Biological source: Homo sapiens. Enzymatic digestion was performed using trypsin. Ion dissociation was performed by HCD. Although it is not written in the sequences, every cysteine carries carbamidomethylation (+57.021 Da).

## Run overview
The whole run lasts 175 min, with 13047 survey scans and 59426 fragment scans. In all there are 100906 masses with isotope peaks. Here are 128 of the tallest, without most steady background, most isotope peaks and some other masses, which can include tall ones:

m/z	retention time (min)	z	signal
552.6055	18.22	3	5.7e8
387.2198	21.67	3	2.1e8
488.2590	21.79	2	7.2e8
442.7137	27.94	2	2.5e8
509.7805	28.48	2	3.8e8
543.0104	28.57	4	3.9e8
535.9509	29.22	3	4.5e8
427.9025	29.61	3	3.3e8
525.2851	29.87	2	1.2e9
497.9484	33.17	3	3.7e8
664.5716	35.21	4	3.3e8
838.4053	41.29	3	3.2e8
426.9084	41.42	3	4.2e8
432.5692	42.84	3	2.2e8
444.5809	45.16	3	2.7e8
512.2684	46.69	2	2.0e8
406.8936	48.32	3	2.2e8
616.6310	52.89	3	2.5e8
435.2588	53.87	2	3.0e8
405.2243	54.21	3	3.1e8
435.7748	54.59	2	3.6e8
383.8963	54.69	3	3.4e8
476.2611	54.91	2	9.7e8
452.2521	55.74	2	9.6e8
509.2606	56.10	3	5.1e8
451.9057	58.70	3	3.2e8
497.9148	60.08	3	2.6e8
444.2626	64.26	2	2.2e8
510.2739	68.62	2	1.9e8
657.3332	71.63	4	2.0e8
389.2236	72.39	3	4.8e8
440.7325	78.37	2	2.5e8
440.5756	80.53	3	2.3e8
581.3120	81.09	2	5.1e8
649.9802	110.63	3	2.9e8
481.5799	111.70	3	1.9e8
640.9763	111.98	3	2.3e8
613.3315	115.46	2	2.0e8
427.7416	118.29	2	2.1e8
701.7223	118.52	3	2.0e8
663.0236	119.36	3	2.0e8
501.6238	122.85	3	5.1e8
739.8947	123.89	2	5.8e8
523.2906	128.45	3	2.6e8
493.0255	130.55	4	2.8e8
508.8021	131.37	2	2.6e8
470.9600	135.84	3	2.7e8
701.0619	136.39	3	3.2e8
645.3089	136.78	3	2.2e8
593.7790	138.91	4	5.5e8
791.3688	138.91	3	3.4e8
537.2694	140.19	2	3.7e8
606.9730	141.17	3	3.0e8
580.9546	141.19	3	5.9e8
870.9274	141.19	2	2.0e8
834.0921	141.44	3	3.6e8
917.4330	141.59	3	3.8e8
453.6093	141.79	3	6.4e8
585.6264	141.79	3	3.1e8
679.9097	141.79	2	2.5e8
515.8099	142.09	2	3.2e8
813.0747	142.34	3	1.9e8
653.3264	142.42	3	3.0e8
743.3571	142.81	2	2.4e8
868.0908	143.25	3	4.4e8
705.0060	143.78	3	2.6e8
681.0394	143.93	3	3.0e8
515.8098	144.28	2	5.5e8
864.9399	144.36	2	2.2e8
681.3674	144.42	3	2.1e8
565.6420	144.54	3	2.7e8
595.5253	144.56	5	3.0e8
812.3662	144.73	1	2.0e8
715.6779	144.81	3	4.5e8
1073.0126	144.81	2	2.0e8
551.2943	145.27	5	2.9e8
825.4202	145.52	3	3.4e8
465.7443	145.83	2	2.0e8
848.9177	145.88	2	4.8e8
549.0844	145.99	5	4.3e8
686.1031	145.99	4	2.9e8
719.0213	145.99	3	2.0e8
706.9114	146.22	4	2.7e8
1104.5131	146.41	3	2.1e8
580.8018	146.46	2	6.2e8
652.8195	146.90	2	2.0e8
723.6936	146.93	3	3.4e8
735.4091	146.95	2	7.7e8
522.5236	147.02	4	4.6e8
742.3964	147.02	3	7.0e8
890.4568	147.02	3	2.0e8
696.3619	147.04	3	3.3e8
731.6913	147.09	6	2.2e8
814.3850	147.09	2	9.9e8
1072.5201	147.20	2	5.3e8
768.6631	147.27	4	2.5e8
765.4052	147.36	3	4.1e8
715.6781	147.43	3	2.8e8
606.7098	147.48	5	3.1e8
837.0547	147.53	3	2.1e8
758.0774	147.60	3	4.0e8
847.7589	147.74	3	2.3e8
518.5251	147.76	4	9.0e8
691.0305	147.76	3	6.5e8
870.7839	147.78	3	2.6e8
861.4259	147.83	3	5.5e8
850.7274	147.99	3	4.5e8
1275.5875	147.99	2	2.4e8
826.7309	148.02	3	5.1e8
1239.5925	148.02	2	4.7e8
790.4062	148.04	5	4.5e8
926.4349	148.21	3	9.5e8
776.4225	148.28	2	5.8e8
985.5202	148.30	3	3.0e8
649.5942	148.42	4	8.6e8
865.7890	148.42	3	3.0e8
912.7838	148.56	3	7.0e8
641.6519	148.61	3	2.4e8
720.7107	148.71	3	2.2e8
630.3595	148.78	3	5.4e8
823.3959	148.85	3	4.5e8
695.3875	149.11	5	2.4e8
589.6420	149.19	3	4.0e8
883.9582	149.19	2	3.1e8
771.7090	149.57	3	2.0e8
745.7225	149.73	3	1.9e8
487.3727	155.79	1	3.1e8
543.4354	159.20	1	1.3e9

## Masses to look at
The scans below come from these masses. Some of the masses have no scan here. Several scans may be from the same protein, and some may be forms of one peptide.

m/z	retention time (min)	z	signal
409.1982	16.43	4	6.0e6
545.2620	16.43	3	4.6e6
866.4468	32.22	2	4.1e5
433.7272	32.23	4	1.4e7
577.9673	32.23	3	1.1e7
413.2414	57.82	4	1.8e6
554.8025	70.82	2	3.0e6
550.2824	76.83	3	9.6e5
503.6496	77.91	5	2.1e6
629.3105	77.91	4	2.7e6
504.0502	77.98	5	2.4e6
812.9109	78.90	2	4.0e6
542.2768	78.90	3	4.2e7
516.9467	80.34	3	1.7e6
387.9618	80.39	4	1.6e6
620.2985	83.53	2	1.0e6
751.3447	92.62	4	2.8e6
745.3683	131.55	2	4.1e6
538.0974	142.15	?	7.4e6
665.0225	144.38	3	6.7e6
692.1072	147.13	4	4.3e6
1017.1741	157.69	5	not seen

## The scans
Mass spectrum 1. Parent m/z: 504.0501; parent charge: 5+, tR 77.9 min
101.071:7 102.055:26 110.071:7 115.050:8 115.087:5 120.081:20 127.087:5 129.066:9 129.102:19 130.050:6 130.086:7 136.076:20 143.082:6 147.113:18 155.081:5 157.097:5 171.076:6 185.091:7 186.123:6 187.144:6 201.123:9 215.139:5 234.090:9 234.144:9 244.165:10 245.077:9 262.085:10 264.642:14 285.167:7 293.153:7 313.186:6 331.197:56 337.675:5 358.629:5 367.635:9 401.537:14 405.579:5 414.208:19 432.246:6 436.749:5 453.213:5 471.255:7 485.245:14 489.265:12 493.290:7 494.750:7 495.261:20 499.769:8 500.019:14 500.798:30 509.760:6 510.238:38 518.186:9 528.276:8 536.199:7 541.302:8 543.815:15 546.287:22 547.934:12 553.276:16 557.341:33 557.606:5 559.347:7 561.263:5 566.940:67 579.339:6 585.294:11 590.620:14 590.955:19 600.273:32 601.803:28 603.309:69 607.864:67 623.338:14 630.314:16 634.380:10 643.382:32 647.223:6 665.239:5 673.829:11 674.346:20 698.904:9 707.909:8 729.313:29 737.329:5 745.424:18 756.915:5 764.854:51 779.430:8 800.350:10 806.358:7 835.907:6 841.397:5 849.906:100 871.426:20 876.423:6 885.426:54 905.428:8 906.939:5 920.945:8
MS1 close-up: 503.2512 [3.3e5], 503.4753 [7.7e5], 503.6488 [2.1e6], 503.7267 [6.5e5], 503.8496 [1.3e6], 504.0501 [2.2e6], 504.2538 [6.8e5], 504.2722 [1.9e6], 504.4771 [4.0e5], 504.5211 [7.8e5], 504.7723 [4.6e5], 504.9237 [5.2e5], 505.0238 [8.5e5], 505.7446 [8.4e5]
Annotated peaks: {"internal-GA-28": 101.071, "E immonium": 102.055, "H immonium": 110.071, "internal-GG": 115.050, "internal-AA-28": 115.087, "F immonium": 120.081, "internal-GA": 129.066, "y1-18": 129.102, "y1-17": 130.086, "internal-AA": 143.082, "y1": 147.113, "y3-18^2": 157.097, "internal-PS": 185.091, "y2": 234.144, "y6-18^2": 264.642, "y7-18^2": 293.153, "y3-18": 313.186, "y3": 331.197, "y8^2": 337.675, "y4": 432.246, "y5-18": 471.255, "y5": 489.265, "b14^3": 510.238, "y6-18": 528.276, "y6": 546.287, "b15^3": 547.934, "b16^3": 566.940, "y7-18": 585.294, "b17^3": 590.620, "b17^3 isotope": 590.955, "y7": 603.309, "y8": 674.346, "b14^2": 764.854, "b16-17^2": 841.397, "b16^2": 849.906, "b17-18^2": 876.423, "b17^2": 885.426, "b18^2": 920.945}
Proposed sequence: GTARFGHEGRTWGDLGAAAGGGTPSK selected as M+2 (strong)
From: cAMP-dependent protein kinase type II-beta regulatory subunit (PRKAR2B, P31323)

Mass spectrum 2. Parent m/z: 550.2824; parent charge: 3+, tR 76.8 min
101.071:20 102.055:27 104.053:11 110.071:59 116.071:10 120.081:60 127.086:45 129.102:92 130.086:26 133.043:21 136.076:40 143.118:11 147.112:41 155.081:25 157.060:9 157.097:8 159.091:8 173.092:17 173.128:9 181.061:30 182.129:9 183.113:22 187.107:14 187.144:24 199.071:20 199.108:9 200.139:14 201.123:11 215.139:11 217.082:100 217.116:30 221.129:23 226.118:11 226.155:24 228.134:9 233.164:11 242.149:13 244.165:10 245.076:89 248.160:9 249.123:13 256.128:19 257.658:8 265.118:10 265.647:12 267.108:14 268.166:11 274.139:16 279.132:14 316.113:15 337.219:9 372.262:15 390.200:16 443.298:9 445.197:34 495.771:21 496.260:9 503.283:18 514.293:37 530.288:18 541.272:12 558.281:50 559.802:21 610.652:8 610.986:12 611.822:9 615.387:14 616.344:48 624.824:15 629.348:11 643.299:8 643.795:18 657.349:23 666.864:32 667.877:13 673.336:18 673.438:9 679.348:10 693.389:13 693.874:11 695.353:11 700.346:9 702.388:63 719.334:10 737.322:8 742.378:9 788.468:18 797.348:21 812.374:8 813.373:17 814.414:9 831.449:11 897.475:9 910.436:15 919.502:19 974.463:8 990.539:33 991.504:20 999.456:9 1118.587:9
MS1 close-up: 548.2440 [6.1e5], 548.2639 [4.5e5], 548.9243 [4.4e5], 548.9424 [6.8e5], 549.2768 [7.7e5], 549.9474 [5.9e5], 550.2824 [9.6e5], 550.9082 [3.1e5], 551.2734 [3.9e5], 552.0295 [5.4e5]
Annotated peaks: {"Q immonium": 101.071, "E immonium": 102.055, "M immonium": 104.053, "y1-18": 129.102, "y1-17": 130.086, "y1": 147.112, "y3-17^2": 200.139, "a2": 217.082, "b2": 245.076, "b3": 316.113, "y5^2": 337.219, "y8^2": 495.771, "y9^2": 559.802, "y10^2": 616.344, "y11^2": 666.864, "y5": 673.438, "y12-18^2": 693.389, "y12-17^2": 693.874, "y12^2": 702.388, "y6": 788.468, "y7": 919.502, "y8": 990.539, "y9": 1118.587}
Proposed sequence: DEATLQAMDEKLRK selected as M+1 (very strong)
From: Kynurenine--oxoglutarate transaminase 1 (KYAT1, Q16773)

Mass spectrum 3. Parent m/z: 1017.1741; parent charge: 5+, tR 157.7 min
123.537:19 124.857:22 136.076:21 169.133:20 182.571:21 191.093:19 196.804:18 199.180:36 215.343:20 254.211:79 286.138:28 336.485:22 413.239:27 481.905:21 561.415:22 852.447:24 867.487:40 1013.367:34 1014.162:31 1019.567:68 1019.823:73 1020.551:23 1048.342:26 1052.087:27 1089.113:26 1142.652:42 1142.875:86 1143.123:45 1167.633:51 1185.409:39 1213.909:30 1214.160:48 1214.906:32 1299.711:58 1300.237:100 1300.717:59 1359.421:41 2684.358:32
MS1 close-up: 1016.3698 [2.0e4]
Annotated peaks: no assignments
Proposed sequence: not identified

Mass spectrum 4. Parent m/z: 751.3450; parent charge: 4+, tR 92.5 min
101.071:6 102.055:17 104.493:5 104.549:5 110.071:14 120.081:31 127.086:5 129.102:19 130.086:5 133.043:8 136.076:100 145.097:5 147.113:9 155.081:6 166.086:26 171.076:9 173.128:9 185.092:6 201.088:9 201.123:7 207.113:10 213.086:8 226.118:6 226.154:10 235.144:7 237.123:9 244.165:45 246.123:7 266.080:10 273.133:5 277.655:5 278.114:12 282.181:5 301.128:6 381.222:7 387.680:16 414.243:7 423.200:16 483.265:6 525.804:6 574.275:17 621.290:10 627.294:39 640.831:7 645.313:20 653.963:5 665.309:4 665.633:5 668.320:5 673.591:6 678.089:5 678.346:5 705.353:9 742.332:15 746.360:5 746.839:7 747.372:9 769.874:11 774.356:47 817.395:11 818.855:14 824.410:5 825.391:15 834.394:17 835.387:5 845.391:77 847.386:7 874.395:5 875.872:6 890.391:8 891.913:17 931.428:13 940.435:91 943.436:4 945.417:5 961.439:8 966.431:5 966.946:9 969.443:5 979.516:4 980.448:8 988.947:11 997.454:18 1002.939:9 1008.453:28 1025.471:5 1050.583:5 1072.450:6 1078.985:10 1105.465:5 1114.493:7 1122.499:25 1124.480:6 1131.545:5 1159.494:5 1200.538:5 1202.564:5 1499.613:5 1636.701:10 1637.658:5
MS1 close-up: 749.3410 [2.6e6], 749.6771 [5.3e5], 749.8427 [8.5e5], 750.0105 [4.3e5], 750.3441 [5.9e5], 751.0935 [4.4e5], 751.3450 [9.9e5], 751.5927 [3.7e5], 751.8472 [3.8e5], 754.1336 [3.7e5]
Annotated peaks: {"E immonium": 102.055, "H immonium": 110.071, "y1-18": 129.102, "y1-17": 130.086, "C(cam) immonium": 133.043, "Y immonium": 136.076, "y1": 147.113, "internal-PD-28": 185.092, "internal-AE": 201.088, "internal-PD": 213.086, "y2-18": 226.154, "y2": 244.165, "internal-YN": 278.114, "y3": 381.222, "b7^2": 387.680, "b4": 414.243, "b8^2": 423.200, "y9^2": 525.804, "b5": 574.275, "y16^3": 627.294, "y11^2": 640.831, "b6": 645.313, "y17^3": 665.309, "y12^2": 705.353, "a7": 746.360, "p-17^4": 746.839, "y13^2": 769.874, "b7": 774.356, "a8": 817.395, "y14-18^2": 825.391, "y14^2": 834.394, "b8": 845.391, "y15^2": 891.913, "y16-18^2": 931.428, "y16^2": 940.435, "y17-17^2": 988.947, "y17^2": 997.454, "b9": 1008.453, "y18^2": 1078.985, "b10-17": 1105.465, "y19^2": 1114.493, "b10": 1122.499}
Proposed sequence: RASVCAEAYNPDEEEDDAESRIIHPK selected as M+1 (very strong)
From: cAMP-dependent protein kinase type II-beta regulatory subunit (PRKAR2B, P31323)

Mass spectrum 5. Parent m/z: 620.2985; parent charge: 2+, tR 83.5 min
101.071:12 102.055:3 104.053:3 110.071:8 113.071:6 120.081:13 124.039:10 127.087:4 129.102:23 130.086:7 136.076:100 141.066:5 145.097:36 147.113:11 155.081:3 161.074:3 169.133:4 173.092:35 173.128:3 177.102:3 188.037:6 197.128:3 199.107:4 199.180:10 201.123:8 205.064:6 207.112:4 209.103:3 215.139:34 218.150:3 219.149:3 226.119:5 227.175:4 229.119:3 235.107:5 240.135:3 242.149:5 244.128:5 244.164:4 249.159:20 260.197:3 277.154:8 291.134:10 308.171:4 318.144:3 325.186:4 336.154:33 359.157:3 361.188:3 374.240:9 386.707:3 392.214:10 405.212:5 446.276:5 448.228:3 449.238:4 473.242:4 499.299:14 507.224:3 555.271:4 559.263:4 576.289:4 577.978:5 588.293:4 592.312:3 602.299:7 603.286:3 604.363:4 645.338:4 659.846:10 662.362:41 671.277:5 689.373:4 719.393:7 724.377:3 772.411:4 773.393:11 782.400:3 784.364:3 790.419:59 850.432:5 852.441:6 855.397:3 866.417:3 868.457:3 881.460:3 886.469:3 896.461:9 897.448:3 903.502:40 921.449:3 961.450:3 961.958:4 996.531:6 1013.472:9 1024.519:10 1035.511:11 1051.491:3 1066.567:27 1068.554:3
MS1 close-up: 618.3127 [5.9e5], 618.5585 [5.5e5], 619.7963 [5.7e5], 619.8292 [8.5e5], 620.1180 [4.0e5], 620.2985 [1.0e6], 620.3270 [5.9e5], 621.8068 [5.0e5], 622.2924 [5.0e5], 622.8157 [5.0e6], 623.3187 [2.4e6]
Annotated peaks: no assignments
Proposed sequence: no reliable match
Seems to contain ions of: GM(ox)GGAMDLVSSAK, charge 2, m/z 620.29; its peaks: y1 147.113, b2 205.064, y2 218.150, y4 392.214, y6 604.363, y7 719.393, y8 850.432, y11 1035.511

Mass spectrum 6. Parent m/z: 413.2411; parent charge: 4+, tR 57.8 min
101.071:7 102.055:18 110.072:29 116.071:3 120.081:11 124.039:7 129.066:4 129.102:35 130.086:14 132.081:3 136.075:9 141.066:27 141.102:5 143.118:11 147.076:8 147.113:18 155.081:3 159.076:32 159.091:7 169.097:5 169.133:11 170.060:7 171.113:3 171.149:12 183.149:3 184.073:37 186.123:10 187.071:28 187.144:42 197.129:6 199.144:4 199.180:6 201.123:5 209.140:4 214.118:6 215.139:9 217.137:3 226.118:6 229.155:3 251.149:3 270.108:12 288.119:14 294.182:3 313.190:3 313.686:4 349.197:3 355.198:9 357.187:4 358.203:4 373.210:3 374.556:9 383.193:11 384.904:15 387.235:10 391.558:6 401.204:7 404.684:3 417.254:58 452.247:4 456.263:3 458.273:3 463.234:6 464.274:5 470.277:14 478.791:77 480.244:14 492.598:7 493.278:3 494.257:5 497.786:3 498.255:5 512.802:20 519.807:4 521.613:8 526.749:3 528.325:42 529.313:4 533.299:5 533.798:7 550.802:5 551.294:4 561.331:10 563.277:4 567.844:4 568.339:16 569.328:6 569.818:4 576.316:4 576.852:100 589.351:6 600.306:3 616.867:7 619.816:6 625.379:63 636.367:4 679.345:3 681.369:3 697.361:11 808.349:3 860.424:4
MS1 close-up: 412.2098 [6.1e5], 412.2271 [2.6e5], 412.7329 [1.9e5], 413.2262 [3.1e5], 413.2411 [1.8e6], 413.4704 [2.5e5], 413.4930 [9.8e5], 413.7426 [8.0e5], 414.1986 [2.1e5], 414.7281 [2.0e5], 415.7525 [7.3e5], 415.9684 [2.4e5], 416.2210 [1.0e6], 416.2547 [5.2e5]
Annotated peaks: {"E immonium": 102.055, "y1-18": 129.102, "y1-17": 130.086, "y1": 147.113, "a2": 159.076, "internal-PV-28": 169.133, "internal-VN-28": 186.123, "b2": 187.071, "internal-TL-28": 187.144, "internal-PV": 197.129, "internal-VN": 214.118, "internal-TL": 215.139, "b3-18": 270.108, "b3": 288.119, "internal-PPV": 294.182, "a4": 373.210, "b4-18": 383.193, "y10^3": 384.904, "b4": 401.204, "y11^3": 417.254, "y8-17^2": 470.277, "y8^2": 478.791, "b5-18": 480.244, "b5": 498.255, "y9-17^2": 519.807, "y9^2": 528.325, "y10-17^2": 568.339, "y10^2": 576.852, "y11-17^2": 616.867, "y11^2": 625.379}
Proposed sequence: GETLPPVGVNRNRIK (very strong)
From: Acyl-coenzyme A thioesterase 1 (ACOT1, Q86TX2) (or a close relative)

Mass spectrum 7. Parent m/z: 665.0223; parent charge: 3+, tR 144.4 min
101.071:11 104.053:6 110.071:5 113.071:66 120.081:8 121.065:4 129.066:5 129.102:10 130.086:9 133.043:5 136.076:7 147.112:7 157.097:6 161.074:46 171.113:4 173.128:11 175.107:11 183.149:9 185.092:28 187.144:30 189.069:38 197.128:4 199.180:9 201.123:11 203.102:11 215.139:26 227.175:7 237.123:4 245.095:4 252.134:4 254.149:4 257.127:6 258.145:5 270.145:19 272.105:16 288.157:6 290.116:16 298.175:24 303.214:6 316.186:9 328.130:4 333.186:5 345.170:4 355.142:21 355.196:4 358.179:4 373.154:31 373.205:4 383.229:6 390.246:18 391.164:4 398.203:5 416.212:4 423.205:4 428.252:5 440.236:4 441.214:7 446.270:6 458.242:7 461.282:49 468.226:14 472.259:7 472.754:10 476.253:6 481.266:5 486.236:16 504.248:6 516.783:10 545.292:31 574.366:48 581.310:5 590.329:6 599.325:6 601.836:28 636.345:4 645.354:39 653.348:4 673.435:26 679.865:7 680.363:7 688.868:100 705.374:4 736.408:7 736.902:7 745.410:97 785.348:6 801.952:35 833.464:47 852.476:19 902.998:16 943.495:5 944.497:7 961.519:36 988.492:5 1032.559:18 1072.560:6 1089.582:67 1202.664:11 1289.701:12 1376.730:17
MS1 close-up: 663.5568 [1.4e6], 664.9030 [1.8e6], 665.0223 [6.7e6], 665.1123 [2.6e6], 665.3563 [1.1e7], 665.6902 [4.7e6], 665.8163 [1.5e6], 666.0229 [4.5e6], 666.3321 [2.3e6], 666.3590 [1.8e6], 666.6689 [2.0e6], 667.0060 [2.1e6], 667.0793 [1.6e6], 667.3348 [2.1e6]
Annotated peaks: {"Q immonium": 101.071, "M immonium": 104.053, "internal-GA": 129.066, "y1-18": 129.102, "y1-17": 130.086, "C(cam) immonium": 133.043, "y1": 147.112, "a2": 161.074, "internal-LG": 171.113, "internal-LS-28": 173.128, "internal-TT-28": 175.107, "internal-TT-18": 185.092, "internal-TL-28": 187.144, "b2": 189.069, "internal-TL-18": 197.128, "internal-LL-28": 199.180, "internal-LS": 201.123, "internal-TT": 203.102, "internal-TL": 215.139, "internal-LL": 227.175, "internal-SLG": 258.145, "internal-LSS-18": 270.145, "b3-18": 272.105, "internal-LSS": 288.157, "b3": 290.116, "internal-TTL-18": 298.175, "y2": 303.214, "internal-TTL": 316.186, "b4-18": 373.154, "y3": 390.246, "b4": 391.164, "y4": 461.282, "y8-18^2": 472.259, "y8-17^2": 472.754, "a5": 476.253, "y8^2": 481.266, "b5-18": 486.236, "b5": 504.248, "y9^2": 516.783, "y10^2": 545.292, "y5": 574.366, "b6-18": 599.325, "y11^2": 601.836, "y12-18^2": 636.345, "y12^2": 645.354, "y6": 673.435, "y13-18^2": 679.865, "y13-18^2 isotope": 680.363, "y13^2": 688.868, "y14-18^2": 736.408, "y14-17^2": 736.902, "y14^2": 745.410, "y15^2": 801.952, "y7": 833.464, "y16^2": 852.476, "y17^2": 902.998, "b10-18": 943.495, "y8-17": 944.497, "y10-17": 1072.560, "y10": 1089.582, "y11": 1202.664, "y12": 1289.701, "y13": 1376.730}
Proposed sequence: GMTTLLSSLGAQCVIASRK (very strong)
From: 2,4-dienoyl-CoA reductase [(3E)-enoyl-CoA-producing], mitochondrial (DECR1, Q16698)

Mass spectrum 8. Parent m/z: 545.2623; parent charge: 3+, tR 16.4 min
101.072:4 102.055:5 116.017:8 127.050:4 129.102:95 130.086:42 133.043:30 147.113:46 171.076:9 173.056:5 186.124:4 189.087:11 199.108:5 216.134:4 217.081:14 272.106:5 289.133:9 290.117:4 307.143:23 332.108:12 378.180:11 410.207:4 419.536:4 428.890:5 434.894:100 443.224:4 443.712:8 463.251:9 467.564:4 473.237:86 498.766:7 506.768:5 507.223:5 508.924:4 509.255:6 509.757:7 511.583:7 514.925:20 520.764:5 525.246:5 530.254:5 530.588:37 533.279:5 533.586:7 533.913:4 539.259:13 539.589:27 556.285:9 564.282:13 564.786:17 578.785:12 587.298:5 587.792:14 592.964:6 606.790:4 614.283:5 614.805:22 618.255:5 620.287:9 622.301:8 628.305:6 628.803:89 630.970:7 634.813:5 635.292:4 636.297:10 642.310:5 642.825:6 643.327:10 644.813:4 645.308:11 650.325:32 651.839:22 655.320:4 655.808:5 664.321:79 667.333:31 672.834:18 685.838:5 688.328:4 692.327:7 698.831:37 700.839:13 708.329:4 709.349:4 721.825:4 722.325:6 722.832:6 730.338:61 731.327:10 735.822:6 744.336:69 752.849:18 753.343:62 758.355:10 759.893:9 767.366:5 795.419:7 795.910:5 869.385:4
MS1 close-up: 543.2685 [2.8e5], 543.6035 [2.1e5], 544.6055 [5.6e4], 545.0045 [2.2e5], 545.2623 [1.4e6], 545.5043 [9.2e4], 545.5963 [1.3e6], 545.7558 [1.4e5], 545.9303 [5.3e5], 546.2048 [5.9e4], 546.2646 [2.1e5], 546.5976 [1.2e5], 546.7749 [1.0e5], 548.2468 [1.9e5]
Annotated peaks: {"Q immonium": 101.072, "E immonium": 102.055, "y1-18": 129.102, "y1-17": 130.086, "C(cam) immonium": 133.043, "y1": 147.113, "a2": 189.087, "b2": 217.081, "y2-18": 289.133, "y2-17": 290.117, "y2": 307.143, "b3": 332.108, "y3": 378.180, "y10^3": 434.894, "b7^2": 443.712, "y11^3": 473.237, "y4": 507.223, "y8^2": 509.757, "p-18^3": 539.259, "p-17^3": 539.589, "b9^2": 564.282, "b9^2 isotope": 564.786, "y5-17": 618.255, "b10-17^2": 620.287, "b10^2": 628.803, "y10-17^2": 643.327, "y10^2": 651.839, "b11-18^2": 655.320, "b11-17^2": 655.808, "b11^2": 664.321, "y11-17^2": 700.839, "y11^2": 709.349, "b12-17^2": 735.822, "b12^2": 744.336, "y12-17^2": 758.355, "b7-17": 869.385}
Proposed sequence: TDDQRNRLQEACK (very strong)
From: cAMP-dependent protein kinase type II-beta regulatory subunit (PRKAR2B, P31323)

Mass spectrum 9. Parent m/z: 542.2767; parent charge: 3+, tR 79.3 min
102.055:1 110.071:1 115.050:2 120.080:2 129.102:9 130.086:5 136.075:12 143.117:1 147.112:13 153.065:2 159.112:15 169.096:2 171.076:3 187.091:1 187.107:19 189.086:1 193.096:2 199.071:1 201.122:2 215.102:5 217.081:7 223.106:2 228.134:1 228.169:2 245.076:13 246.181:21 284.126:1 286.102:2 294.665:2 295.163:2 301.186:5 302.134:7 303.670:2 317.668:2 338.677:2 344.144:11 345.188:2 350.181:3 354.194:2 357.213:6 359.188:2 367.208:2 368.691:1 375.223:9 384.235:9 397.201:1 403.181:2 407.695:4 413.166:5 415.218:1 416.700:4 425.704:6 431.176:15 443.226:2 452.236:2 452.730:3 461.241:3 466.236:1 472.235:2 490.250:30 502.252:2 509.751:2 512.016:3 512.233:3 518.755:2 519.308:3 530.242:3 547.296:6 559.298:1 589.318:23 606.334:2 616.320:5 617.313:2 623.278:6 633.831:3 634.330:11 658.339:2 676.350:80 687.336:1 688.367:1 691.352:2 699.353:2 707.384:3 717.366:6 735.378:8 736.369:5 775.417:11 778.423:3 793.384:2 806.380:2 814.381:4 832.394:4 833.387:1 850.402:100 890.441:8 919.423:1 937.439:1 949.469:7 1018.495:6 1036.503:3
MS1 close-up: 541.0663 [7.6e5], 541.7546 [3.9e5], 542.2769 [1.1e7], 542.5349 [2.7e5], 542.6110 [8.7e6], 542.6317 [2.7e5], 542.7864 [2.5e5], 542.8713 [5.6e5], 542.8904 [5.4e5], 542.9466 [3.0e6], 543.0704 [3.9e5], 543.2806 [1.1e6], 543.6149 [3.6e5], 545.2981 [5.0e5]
Annotated peaks: {"E immonium": 102.055, "b2": 115.050, "y1-18": 129.102, "y1-17": 130.086, "Y immonium": 136.075, "y1": 147.112, "internal-VS-28": 159.112, "internal-VS-18": 169.096, "internal-ST-18": 171.076, "internal-VS": 187.107, "internal-ST": 189.086, "internal-TD-18": 199.071, "internal-DV": 215.102, "internal-TD": 217.081, "b3": 228.134, "y2-18": 228.169, "internal-DE": 245.076, "y2": 246.181, "internal-DVS-18": 284.126, "y5^2": 295.163, "internal-DVS": 302.134, "b6^2": 317.668, "y6^2": 338.677, "internal-VDE": 344.144, "y3-18": 357.213, "b7-18^2": 359.188, "b4-17": 367.208, "y3": 375.223, "b4": 384.235, "internal-STDV": 403.181, "b8-18^2": 416.700, "b8^2": 425.704, "internal-SVDE": 431.176, "b9-18^2": 466.236, "y4-18": 472.235, "y4": 490.250, "b10-18^2": 509.751, "b10^2": 518.755, "b5": 547.296, "y5": 589.318, "a6": 606.334, "b6-18": 616.320, "b6": 634.330, "y6-18": 658.339, "y6": 676.350, "y12^2": 699.353, "a7": 707.384, "b7-18": 717.366, "b7": 735.378, "y7": 775.417, "b8-18": 832.394, "b8": 850.402, "y8": 890.441, "b9": 949.469, "b10-18": 1018.495, "b10": 1036.503}
Proposed sequence: GGIRYSTDVSVDEVK (very strong)
From: Glutamate dehydrogenase 1, mitochondrial (GLUD1, P00367) (or a close relative)

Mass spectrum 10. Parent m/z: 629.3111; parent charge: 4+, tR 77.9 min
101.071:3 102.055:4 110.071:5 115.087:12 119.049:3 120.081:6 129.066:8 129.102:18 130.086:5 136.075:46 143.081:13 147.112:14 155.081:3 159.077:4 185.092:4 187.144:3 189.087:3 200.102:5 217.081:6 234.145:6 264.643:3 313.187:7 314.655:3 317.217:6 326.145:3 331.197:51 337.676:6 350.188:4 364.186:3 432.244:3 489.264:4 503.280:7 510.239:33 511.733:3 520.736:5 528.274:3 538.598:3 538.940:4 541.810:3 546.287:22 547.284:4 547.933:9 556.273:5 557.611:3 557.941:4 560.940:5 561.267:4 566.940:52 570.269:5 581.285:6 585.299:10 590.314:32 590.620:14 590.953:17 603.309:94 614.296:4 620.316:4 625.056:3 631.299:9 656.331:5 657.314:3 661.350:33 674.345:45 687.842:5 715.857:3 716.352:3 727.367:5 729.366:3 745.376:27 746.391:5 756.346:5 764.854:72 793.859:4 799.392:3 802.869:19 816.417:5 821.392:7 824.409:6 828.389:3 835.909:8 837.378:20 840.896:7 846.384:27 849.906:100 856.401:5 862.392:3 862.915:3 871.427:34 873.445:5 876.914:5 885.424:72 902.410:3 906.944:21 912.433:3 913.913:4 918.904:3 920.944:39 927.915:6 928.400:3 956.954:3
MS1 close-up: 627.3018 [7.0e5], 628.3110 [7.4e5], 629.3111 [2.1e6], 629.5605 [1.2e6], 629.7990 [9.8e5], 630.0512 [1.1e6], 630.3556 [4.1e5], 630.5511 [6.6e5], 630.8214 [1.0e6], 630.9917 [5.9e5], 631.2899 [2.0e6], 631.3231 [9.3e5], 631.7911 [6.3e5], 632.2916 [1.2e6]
Annotated peaks: {"internal-GA-28": 101.071, "E immonium": 102.055, "H immonium": 110.071, "internal-AA-28": 115.087, "F immonium": 120.081, "internal-GA": 129.066, "y1-18": 129.102, "y1-17": 130.086, "internal-AA": 143.081, "y1": 147.112, "b2": 159.077, "internal-PS": 185.092, "internal-GAA": 200.102, "y2": 234.145, "y6-18^2": 264.643, "y3-18": 313.187, "y3": 331.197, "y8^2": 337.676, "b7^2": 364.186, "y4": 432.244, "y5": 489.264, "b14^3": 510.239, "y6-18": 528.274, "y6": 546.287, "b15^3": 547.933, "b16^3": 566.940, "y7-18": 585.299, "b17^3": 590.620, "b17^3 isotope": 590.953, "y7": 603.309, "b18^3": 614.296, "p-17^4": 625.056, "y8-18": 656.331, "y8-17": 657.314, "y8": 674.345, "b7": 727.367, "y9": 745.376, "b14-17^2": 756.346, "b14^2": 764.854, "y10-17": 799.392, "y10": 816.417, "b15^2": 821.392, "b16-18^2": 840.896, "b16^2": 849.906, "b8": 856.401, "y11": 873.445, "b17-17^2": 876.914, "b17^2": 885.424, "b18-17^2": 912.433, "b18^2": 920.944}
Proposed sequence: GTARFGHEGRTWGDLGAAAGGGTPSK (very strong)
From: cAMP-dependent protein kinase type II-beta regulatory subunit (PRKAR2B, P31323)

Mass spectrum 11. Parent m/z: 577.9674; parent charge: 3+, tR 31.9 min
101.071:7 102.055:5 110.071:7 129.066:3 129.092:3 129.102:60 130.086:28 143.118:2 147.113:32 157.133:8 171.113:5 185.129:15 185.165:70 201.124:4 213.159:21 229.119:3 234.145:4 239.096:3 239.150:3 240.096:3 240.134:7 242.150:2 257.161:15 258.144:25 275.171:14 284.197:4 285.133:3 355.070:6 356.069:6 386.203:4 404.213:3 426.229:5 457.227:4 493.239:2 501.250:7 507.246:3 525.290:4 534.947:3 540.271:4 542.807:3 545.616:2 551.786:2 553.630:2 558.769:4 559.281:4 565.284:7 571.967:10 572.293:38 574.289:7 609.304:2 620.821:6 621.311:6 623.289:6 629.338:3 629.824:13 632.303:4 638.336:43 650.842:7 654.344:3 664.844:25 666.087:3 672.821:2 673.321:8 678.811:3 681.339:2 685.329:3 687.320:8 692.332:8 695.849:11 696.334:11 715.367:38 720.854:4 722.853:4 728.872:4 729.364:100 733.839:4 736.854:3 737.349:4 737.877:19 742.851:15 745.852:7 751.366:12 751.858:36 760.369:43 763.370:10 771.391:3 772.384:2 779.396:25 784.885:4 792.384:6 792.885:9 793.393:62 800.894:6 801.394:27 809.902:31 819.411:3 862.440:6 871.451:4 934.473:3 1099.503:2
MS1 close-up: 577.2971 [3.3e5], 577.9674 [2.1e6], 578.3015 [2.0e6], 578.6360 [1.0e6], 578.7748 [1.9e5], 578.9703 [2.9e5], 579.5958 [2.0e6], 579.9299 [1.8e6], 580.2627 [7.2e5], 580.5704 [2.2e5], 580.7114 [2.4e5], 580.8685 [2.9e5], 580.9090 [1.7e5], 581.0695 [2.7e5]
Annotated peaks: {"Q immonium": 101.071, "E immonium": 102.055, "y1-18": 129.102, "y1-17": 130.086, "y1": 147.113, "a2": 185.165, "internal-VE-28": 201.124, "b2": 213.159, "internal-VE": 229.119, "y2-18": 257.161, "y2-17": 258.144, "y2": 275.171, "y3-18": 386.203, "y3": 404.213, "b4": 457.227, "y12^3": 507.246, "y13^3": 540.271, "p-18^3": 571.967, "p-17^3": 572.293, "y10-17^2": 629.824, "y10^2": 638.336, "b11^2": 664.844, "y11^2": 695.849, "b12-17^2": 720.854, "b12^2": 729.364, "y12-18^2": 751.366, "y12-17^2": 751.858, "y12^2": 760.369, "b13-17^2": 784.885, "b13^2": 793.393, "y13-18^2": 800.894, "y13-17^2": 801.394, "y13^2": 809.902}
Proposed sequence: LVEDLRTRESEEQK (very strong)
From: Glutamate dehydrogenase 1, mitochondrial (GLUD1, P00367)

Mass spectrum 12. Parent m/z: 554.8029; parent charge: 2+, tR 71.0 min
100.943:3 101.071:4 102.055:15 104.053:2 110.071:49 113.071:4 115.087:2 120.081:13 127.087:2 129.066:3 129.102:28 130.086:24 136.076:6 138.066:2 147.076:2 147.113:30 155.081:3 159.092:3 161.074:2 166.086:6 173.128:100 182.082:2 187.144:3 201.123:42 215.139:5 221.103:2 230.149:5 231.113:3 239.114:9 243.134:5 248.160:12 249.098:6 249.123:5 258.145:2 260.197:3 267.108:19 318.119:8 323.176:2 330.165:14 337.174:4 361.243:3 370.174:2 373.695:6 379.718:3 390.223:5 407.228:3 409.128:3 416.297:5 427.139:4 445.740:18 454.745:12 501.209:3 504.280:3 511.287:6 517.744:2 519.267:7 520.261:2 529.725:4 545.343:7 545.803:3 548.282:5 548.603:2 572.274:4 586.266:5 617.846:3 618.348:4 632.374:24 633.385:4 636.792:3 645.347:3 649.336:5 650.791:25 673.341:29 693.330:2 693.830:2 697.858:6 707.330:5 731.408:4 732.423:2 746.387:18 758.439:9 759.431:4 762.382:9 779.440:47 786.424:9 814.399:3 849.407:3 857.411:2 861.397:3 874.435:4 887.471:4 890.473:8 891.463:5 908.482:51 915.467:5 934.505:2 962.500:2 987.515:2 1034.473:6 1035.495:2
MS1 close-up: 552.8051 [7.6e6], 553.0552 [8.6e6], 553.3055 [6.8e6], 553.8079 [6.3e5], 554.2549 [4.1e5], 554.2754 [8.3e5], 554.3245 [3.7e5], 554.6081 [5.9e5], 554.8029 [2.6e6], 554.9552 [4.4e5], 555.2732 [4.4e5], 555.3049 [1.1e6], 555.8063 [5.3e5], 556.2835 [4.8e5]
Annotated peaks: {"E immonium": 102.055, "F immonium": 120.081, "y1-18": 129.102, "y1-17": 130.086, "y1": 147.113, "a2": 173.128, "b2": 201.123, "internal-LE-28": 215.139, "internal-LE": 243.134, "y2": 260.197, "b3": 330.165, "y6^2": 390.223, "y3": 416.297, "y7-18^2": 445.740, "y7^2": 454.745, "y8^2": 511.287, "y4": 545.343, "p-18^2": 545.803, "y5": 632.374, "y6": 779.440, "b7": 849.407, "y7-18": 890.473, "y7-17": 891.463, "y7": 908.482, "b8": 962.500}
Proposed sequence: SLEFSERLK (very strong)
From: cAMP-dependent protein kinase type II-beta regulatory subunit (PRKAR2B, P31323)
Probably co-isolated: ARAYGPGIEPTGNMVK, charge 3, m/z 554.29; its peaks: b5 519.267, y5 548.282, y6 649.336, b7 673.341, y7 746.387, b8 786.424, b9 915.467

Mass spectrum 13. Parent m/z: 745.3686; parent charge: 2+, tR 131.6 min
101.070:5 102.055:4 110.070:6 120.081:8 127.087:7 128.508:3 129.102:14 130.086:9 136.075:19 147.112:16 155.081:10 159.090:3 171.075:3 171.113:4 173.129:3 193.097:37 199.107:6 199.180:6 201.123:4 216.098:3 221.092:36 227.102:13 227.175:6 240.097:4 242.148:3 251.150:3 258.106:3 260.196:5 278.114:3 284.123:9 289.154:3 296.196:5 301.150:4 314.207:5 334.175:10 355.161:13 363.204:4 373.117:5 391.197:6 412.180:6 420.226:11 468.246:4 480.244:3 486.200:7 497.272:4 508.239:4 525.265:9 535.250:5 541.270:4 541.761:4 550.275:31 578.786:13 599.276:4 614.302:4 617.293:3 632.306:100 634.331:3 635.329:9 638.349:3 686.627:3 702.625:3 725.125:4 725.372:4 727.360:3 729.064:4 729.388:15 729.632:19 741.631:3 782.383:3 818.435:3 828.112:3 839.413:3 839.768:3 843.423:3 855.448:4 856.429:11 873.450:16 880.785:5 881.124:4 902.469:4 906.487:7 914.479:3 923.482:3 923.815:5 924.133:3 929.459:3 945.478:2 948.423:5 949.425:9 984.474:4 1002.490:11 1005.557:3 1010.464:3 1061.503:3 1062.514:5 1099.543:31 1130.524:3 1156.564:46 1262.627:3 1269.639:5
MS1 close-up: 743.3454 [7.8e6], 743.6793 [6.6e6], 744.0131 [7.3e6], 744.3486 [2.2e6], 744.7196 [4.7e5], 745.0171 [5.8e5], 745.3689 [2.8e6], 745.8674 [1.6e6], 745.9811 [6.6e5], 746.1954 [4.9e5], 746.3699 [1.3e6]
Annotated peaks: {"Q immonium": 101.070, "E immonium": 102.055, "internal-GP-28": 127.087, "y1-18": 129.102, "y1-17": 130.086, "Y immonium": 136.075, "y1": 147.112, "internal-GP": 155.081, "internal-LG": 171.113, "a2": 193.097, "internal-PE-28": 199.107, "b2": 221.092, "internal-PE": 227.102, "internal-EQ-18": 240.097, "internal-QL": 242.148, "internal-EQ": 258.106, "y2": 260.196, "internal-GPE": 284.123, "b3": 334.175, "internal-PEQ": 355.161, "a4": 363.204, "internal-PDC": 373.117, "b4": 391.197, "internal-GPEQ": 412.180, "y3": 420.226, "internal-PEQL": 468.246, "internal-LPDC": 486.200, "y4": 535.250, "y9-18^2": 541.270, "y9-17^2": 541.761, "y9^2": 550.275, "y10^2": 578.786, "b6-18": 599.276, "b6": 617.293, "y5": 632.306, "y11^2": 635.329, "y7-17": 856.429, "y7": 873.450, "y8-18": 984.474, "y8": 1002.490, "y9": 1099.543, "y10": 1156.564, "y11": 1269.639}
Proposed sequence: GYLGPEQLPDCLK (very strong)
From: Malate dehydrogenase, mitochondrial (MDH2, P40926)

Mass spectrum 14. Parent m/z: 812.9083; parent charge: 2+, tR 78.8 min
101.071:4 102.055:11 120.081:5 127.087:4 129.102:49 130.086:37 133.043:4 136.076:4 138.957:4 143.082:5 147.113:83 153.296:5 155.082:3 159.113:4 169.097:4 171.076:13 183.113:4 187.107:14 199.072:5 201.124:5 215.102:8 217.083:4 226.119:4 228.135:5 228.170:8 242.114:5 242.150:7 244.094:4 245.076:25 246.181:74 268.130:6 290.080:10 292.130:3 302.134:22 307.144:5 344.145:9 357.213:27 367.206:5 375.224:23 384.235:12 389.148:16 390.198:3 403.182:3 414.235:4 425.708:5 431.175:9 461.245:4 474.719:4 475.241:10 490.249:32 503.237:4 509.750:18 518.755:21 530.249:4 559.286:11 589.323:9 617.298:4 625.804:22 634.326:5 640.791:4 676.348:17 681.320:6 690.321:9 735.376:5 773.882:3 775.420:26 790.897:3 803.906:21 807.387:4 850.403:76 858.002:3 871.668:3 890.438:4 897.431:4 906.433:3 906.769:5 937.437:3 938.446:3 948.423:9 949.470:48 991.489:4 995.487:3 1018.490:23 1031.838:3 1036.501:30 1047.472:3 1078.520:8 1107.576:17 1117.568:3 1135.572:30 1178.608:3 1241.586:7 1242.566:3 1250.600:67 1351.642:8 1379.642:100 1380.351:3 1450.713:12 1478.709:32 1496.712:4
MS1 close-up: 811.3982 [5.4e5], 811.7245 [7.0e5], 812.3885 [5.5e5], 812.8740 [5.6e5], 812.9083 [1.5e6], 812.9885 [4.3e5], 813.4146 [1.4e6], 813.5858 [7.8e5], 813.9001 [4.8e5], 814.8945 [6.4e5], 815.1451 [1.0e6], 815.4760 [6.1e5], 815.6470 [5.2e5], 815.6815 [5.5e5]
Same neutral mass as scan 9, at another charge and at about the same time. Recurring here: that scan's y1, y2, y3, y4, y5, y6, y7 and y8.
Annotated peaks: {"E immonium": 102.055, "y1-18": 129.102, "y1-17": 130.086, "Y immonium": 136.076, "y1": 147.113, "internal-VS-28": 159.113, "internal-VS-18": 169.097, "internal-VS": 187.107, "internal-TD-18": 199.072, "internal-DV": 215.102, "internal-TD": 217.083, "b3": 228.135, "y2-18": 228.170, "internal-DE": 245.076, "y2": 246.181, "internal-DVS": 302.134, "internal-VDE": 344.145, "y3-18": 357.213, "b4-17": 367.206, "y3": 375.224, "b4": 384.235, "internal-STDV": 403.182, "b8^2": 425.708, "internal-SVDE": 431.175, "b9^2": 475.241, "y4": 490.249, "b10-18^2": 509.750, "b10^2": 518.755, "b11-18^2": 559.286, "y5": 589.323, "b6-17": 617.298, "b12^2": 625.804, "b6": 634.326, "y6": 676.348, "b13-18^2": 681.320, "b13^2": 690.321, "b7": 735.376, "y7": 775.420, "p-18^2": 803.906, "b8": 850.403, "y8": 890.438, "b9": 949.470, "y9": 991.489, "b10-18": 1018.490, "b10": 1036.501, "y10": 1078.520, "a11": 1107.576, "b11-18": 1117.568, "b11": 1135.572, "y11": 1241.586, "b12": 1250.600, "a13": 1351.642, "b13": 1379.642, "a14": 1450.713, "b14": 1478.709}
Proposed sequence: GGIRYSTDVSVDEVK (very strong)
From: Glutamate dehydrogenase 1, mitochondrial (GLUD1, P00367) (or a close relative)

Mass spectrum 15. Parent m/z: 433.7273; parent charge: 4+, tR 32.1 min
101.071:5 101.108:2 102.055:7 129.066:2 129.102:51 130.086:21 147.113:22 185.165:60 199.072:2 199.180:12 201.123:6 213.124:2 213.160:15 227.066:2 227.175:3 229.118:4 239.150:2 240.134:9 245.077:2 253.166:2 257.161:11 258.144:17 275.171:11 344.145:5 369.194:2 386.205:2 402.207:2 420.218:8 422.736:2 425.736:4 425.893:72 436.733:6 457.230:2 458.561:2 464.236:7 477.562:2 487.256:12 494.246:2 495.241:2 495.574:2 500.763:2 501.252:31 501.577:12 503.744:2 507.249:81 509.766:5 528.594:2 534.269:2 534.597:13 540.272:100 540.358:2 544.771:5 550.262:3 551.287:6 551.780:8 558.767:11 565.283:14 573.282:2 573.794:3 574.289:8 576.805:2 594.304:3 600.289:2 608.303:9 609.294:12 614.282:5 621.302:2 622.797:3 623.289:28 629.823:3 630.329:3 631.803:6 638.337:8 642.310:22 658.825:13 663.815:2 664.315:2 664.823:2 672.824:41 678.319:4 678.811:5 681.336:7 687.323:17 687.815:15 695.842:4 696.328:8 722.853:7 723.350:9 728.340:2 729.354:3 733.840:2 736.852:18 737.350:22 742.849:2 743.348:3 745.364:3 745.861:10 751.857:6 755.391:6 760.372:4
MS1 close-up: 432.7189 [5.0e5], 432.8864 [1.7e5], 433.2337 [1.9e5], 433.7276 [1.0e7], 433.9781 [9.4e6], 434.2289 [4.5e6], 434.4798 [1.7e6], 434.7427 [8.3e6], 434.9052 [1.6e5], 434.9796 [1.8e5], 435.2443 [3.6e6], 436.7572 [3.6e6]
Same neutral mass as scan 11, at another charge and at about the same time. Shared peaks include scan 11's b2, b4, y1, y2, y10^2, y12^2, y12^3 and y13^3.
Annotated peaks: {"Q immonium": 101.071, "K immonium": 101.108, "E immonium": 102.055, "y1-18": 129.102, "y1-17": 130.086, "y1": 147.113, "a2": 185.165, "internal-VE-28": 201.123, "b2": 213.160, "internal-ED-18": 227.066, "internal-VE": 229.118, "internal-ED": 245.077, "y2-18": 257.161, "y2-17": 258.144, "y2": 275.171, "internal-VED": 344.145, "y3-18": 386.205, "y10^3": 425.893, "b4": 457.230, "y11^3": 464.236, "y8^2": 503.744, "y12^3": 507.249, "y13^3": 540.272, "y9-17^2": 573.282, "y10-17^2": 629.823, "y10-17^2 isotope": 630.329, "y10^2": 638.337, "y12-17^2": 751.857, "y12^2": 760.372}
Proposed sequence: LVEDLRTRESEEQK (very strong)
From: Glutamate dehydrogenase 1, mitochondrial (GLUD1, P00367)

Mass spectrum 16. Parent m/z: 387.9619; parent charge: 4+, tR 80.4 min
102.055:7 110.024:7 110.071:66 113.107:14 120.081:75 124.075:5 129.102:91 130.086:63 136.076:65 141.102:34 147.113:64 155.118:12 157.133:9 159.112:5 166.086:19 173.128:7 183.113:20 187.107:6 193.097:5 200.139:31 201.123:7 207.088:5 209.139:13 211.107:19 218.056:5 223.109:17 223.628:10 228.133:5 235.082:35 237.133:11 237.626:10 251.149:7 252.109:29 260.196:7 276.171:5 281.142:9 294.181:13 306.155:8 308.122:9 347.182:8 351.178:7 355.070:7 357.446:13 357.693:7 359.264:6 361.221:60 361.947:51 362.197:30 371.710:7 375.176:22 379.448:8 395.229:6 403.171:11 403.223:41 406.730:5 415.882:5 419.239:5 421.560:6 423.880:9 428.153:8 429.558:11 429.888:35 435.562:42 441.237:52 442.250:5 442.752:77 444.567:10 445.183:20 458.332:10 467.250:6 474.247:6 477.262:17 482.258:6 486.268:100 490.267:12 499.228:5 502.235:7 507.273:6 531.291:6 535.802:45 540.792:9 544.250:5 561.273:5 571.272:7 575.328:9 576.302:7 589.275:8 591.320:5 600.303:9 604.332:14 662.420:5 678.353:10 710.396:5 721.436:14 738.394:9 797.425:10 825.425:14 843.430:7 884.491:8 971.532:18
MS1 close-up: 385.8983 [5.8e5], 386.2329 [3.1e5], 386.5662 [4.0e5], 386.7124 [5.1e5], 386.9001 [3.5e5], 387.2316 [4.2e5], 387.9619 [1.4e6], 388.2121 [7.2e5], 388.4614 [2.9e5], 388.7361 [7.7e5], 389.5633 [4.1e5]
Annotated peaks: {"H immonium": 110.071, "F immonium": 120.081, "y1-18": 129.102, "y1-17": 130.086, "Y immonium": 136.076, "y1": 147.113, "internal-VS-28": 159.112, "internal-VS": 187.107, "a2": 200.139, "internal-HV-28": 209.139, "b2-17": 211.107, "b2": 228.133, "internal-HV": 237.133, "internal-NH": 252.109, "y2-18": 276.171, "b5-17^2": 281.142, "y2": 294.181, "internal-SYG": 308.122, "internal-NHV": 351.178, "y6^2": 361.221, "y3": 395.229, "y10^3": 403.223, "y11^3": 441.237, "y7^2": 442.752, "y8-18^2": 477.262, "y8^2": 486.268, "y9^2": 535.802, "b5-17": 561.273, "y10^2": 604.332, "y6": 721.436, "y7": 884.491, "y8": 971.532}
Proposed sequence: NLNHVSYGRLTFK (very strong)
From: Glutamate dehydrogenase 1, mitochondrial (GLUD1, P00367) (or a close relative)

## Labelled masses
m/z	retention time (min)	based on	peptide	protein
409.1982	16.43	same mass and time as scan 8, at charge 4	TDDQRNRLQEACK	PRKAR2B
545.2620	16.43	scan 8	TDDQRNRLQEACK	PRKAR2B
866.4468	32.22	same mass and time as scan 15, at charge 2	LVEDLRTRESEEQK	GLUD1
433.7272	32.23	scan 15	LVEDLRTRESEEQK	GLUD1
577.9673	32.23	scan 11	LVEDLRTRESEEQK	GLUD1
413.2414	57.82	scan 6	GETLPPVGVNRNRIK	ACOT1 (or a close relative)
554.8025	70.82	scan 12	SLEFSERLK	PRKAR2B
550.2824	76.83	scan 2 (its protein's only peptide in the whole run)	DEATLQAMDEKLRK selected as M+1	KYAT1 (rests on one peptide)
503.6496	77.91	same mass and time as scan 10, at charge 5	GTARFGHEGRTWGDLGAAAGGGTPSK	PRKAR2B
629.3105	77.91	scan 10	GTARFGHEGRTWGDLGAAAGGGTPSK	PRKAR2B
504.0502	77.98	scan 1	GTARFGHEGRTWGDLGAAAGGGTPSK selected as M+2	PRKAR2B
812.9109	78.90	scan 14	GGIRYSTDVSVDEVK	GLUD1 (or a close relative)
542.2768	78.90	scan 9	GGIRYSTDVSVDEVK	GLUD1 (or a close relative)
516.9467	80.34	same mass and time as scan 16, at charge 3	NLNHVSYGRLTFK	GLUD1 (or a close relative)
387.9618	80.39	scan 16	NLNHVSYGRLTFK	GLUD1 (or a close relative)
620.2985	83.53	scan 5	unlabelled	-
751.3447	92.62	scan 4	RASVCAEAYNPDEEEDDAESRIIHPK selected as M+1	PRKAR2B
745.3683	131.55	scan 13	GYLGPEQLPDCLK	MDH2
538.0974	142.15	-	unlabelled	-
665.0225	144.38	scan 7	GMTTLLSSLGAQCVIASRK	DECR1
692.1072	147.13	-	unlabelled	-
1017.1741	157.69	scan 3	unlabelled	-

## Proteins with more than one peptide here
- Scans 1, 4, 8, 10 and 12: 4 peptides of cAMP-dependent protein kinase type II-beta regulatory subunit (PRKAR2B, P31323). These scans cover residues 47-72, 112-150 and 279-287 of its 418 residues.
- Scans 9, 11, 14, 15 and 16: 3 peptides of Glutamate dehydrogenase 1, mitochondrial (GLUD1, P00367). These scans cover residues 85-98, 148-162 and 445-457 of its 558 residues. 2 of the peptides could also come from a close relative.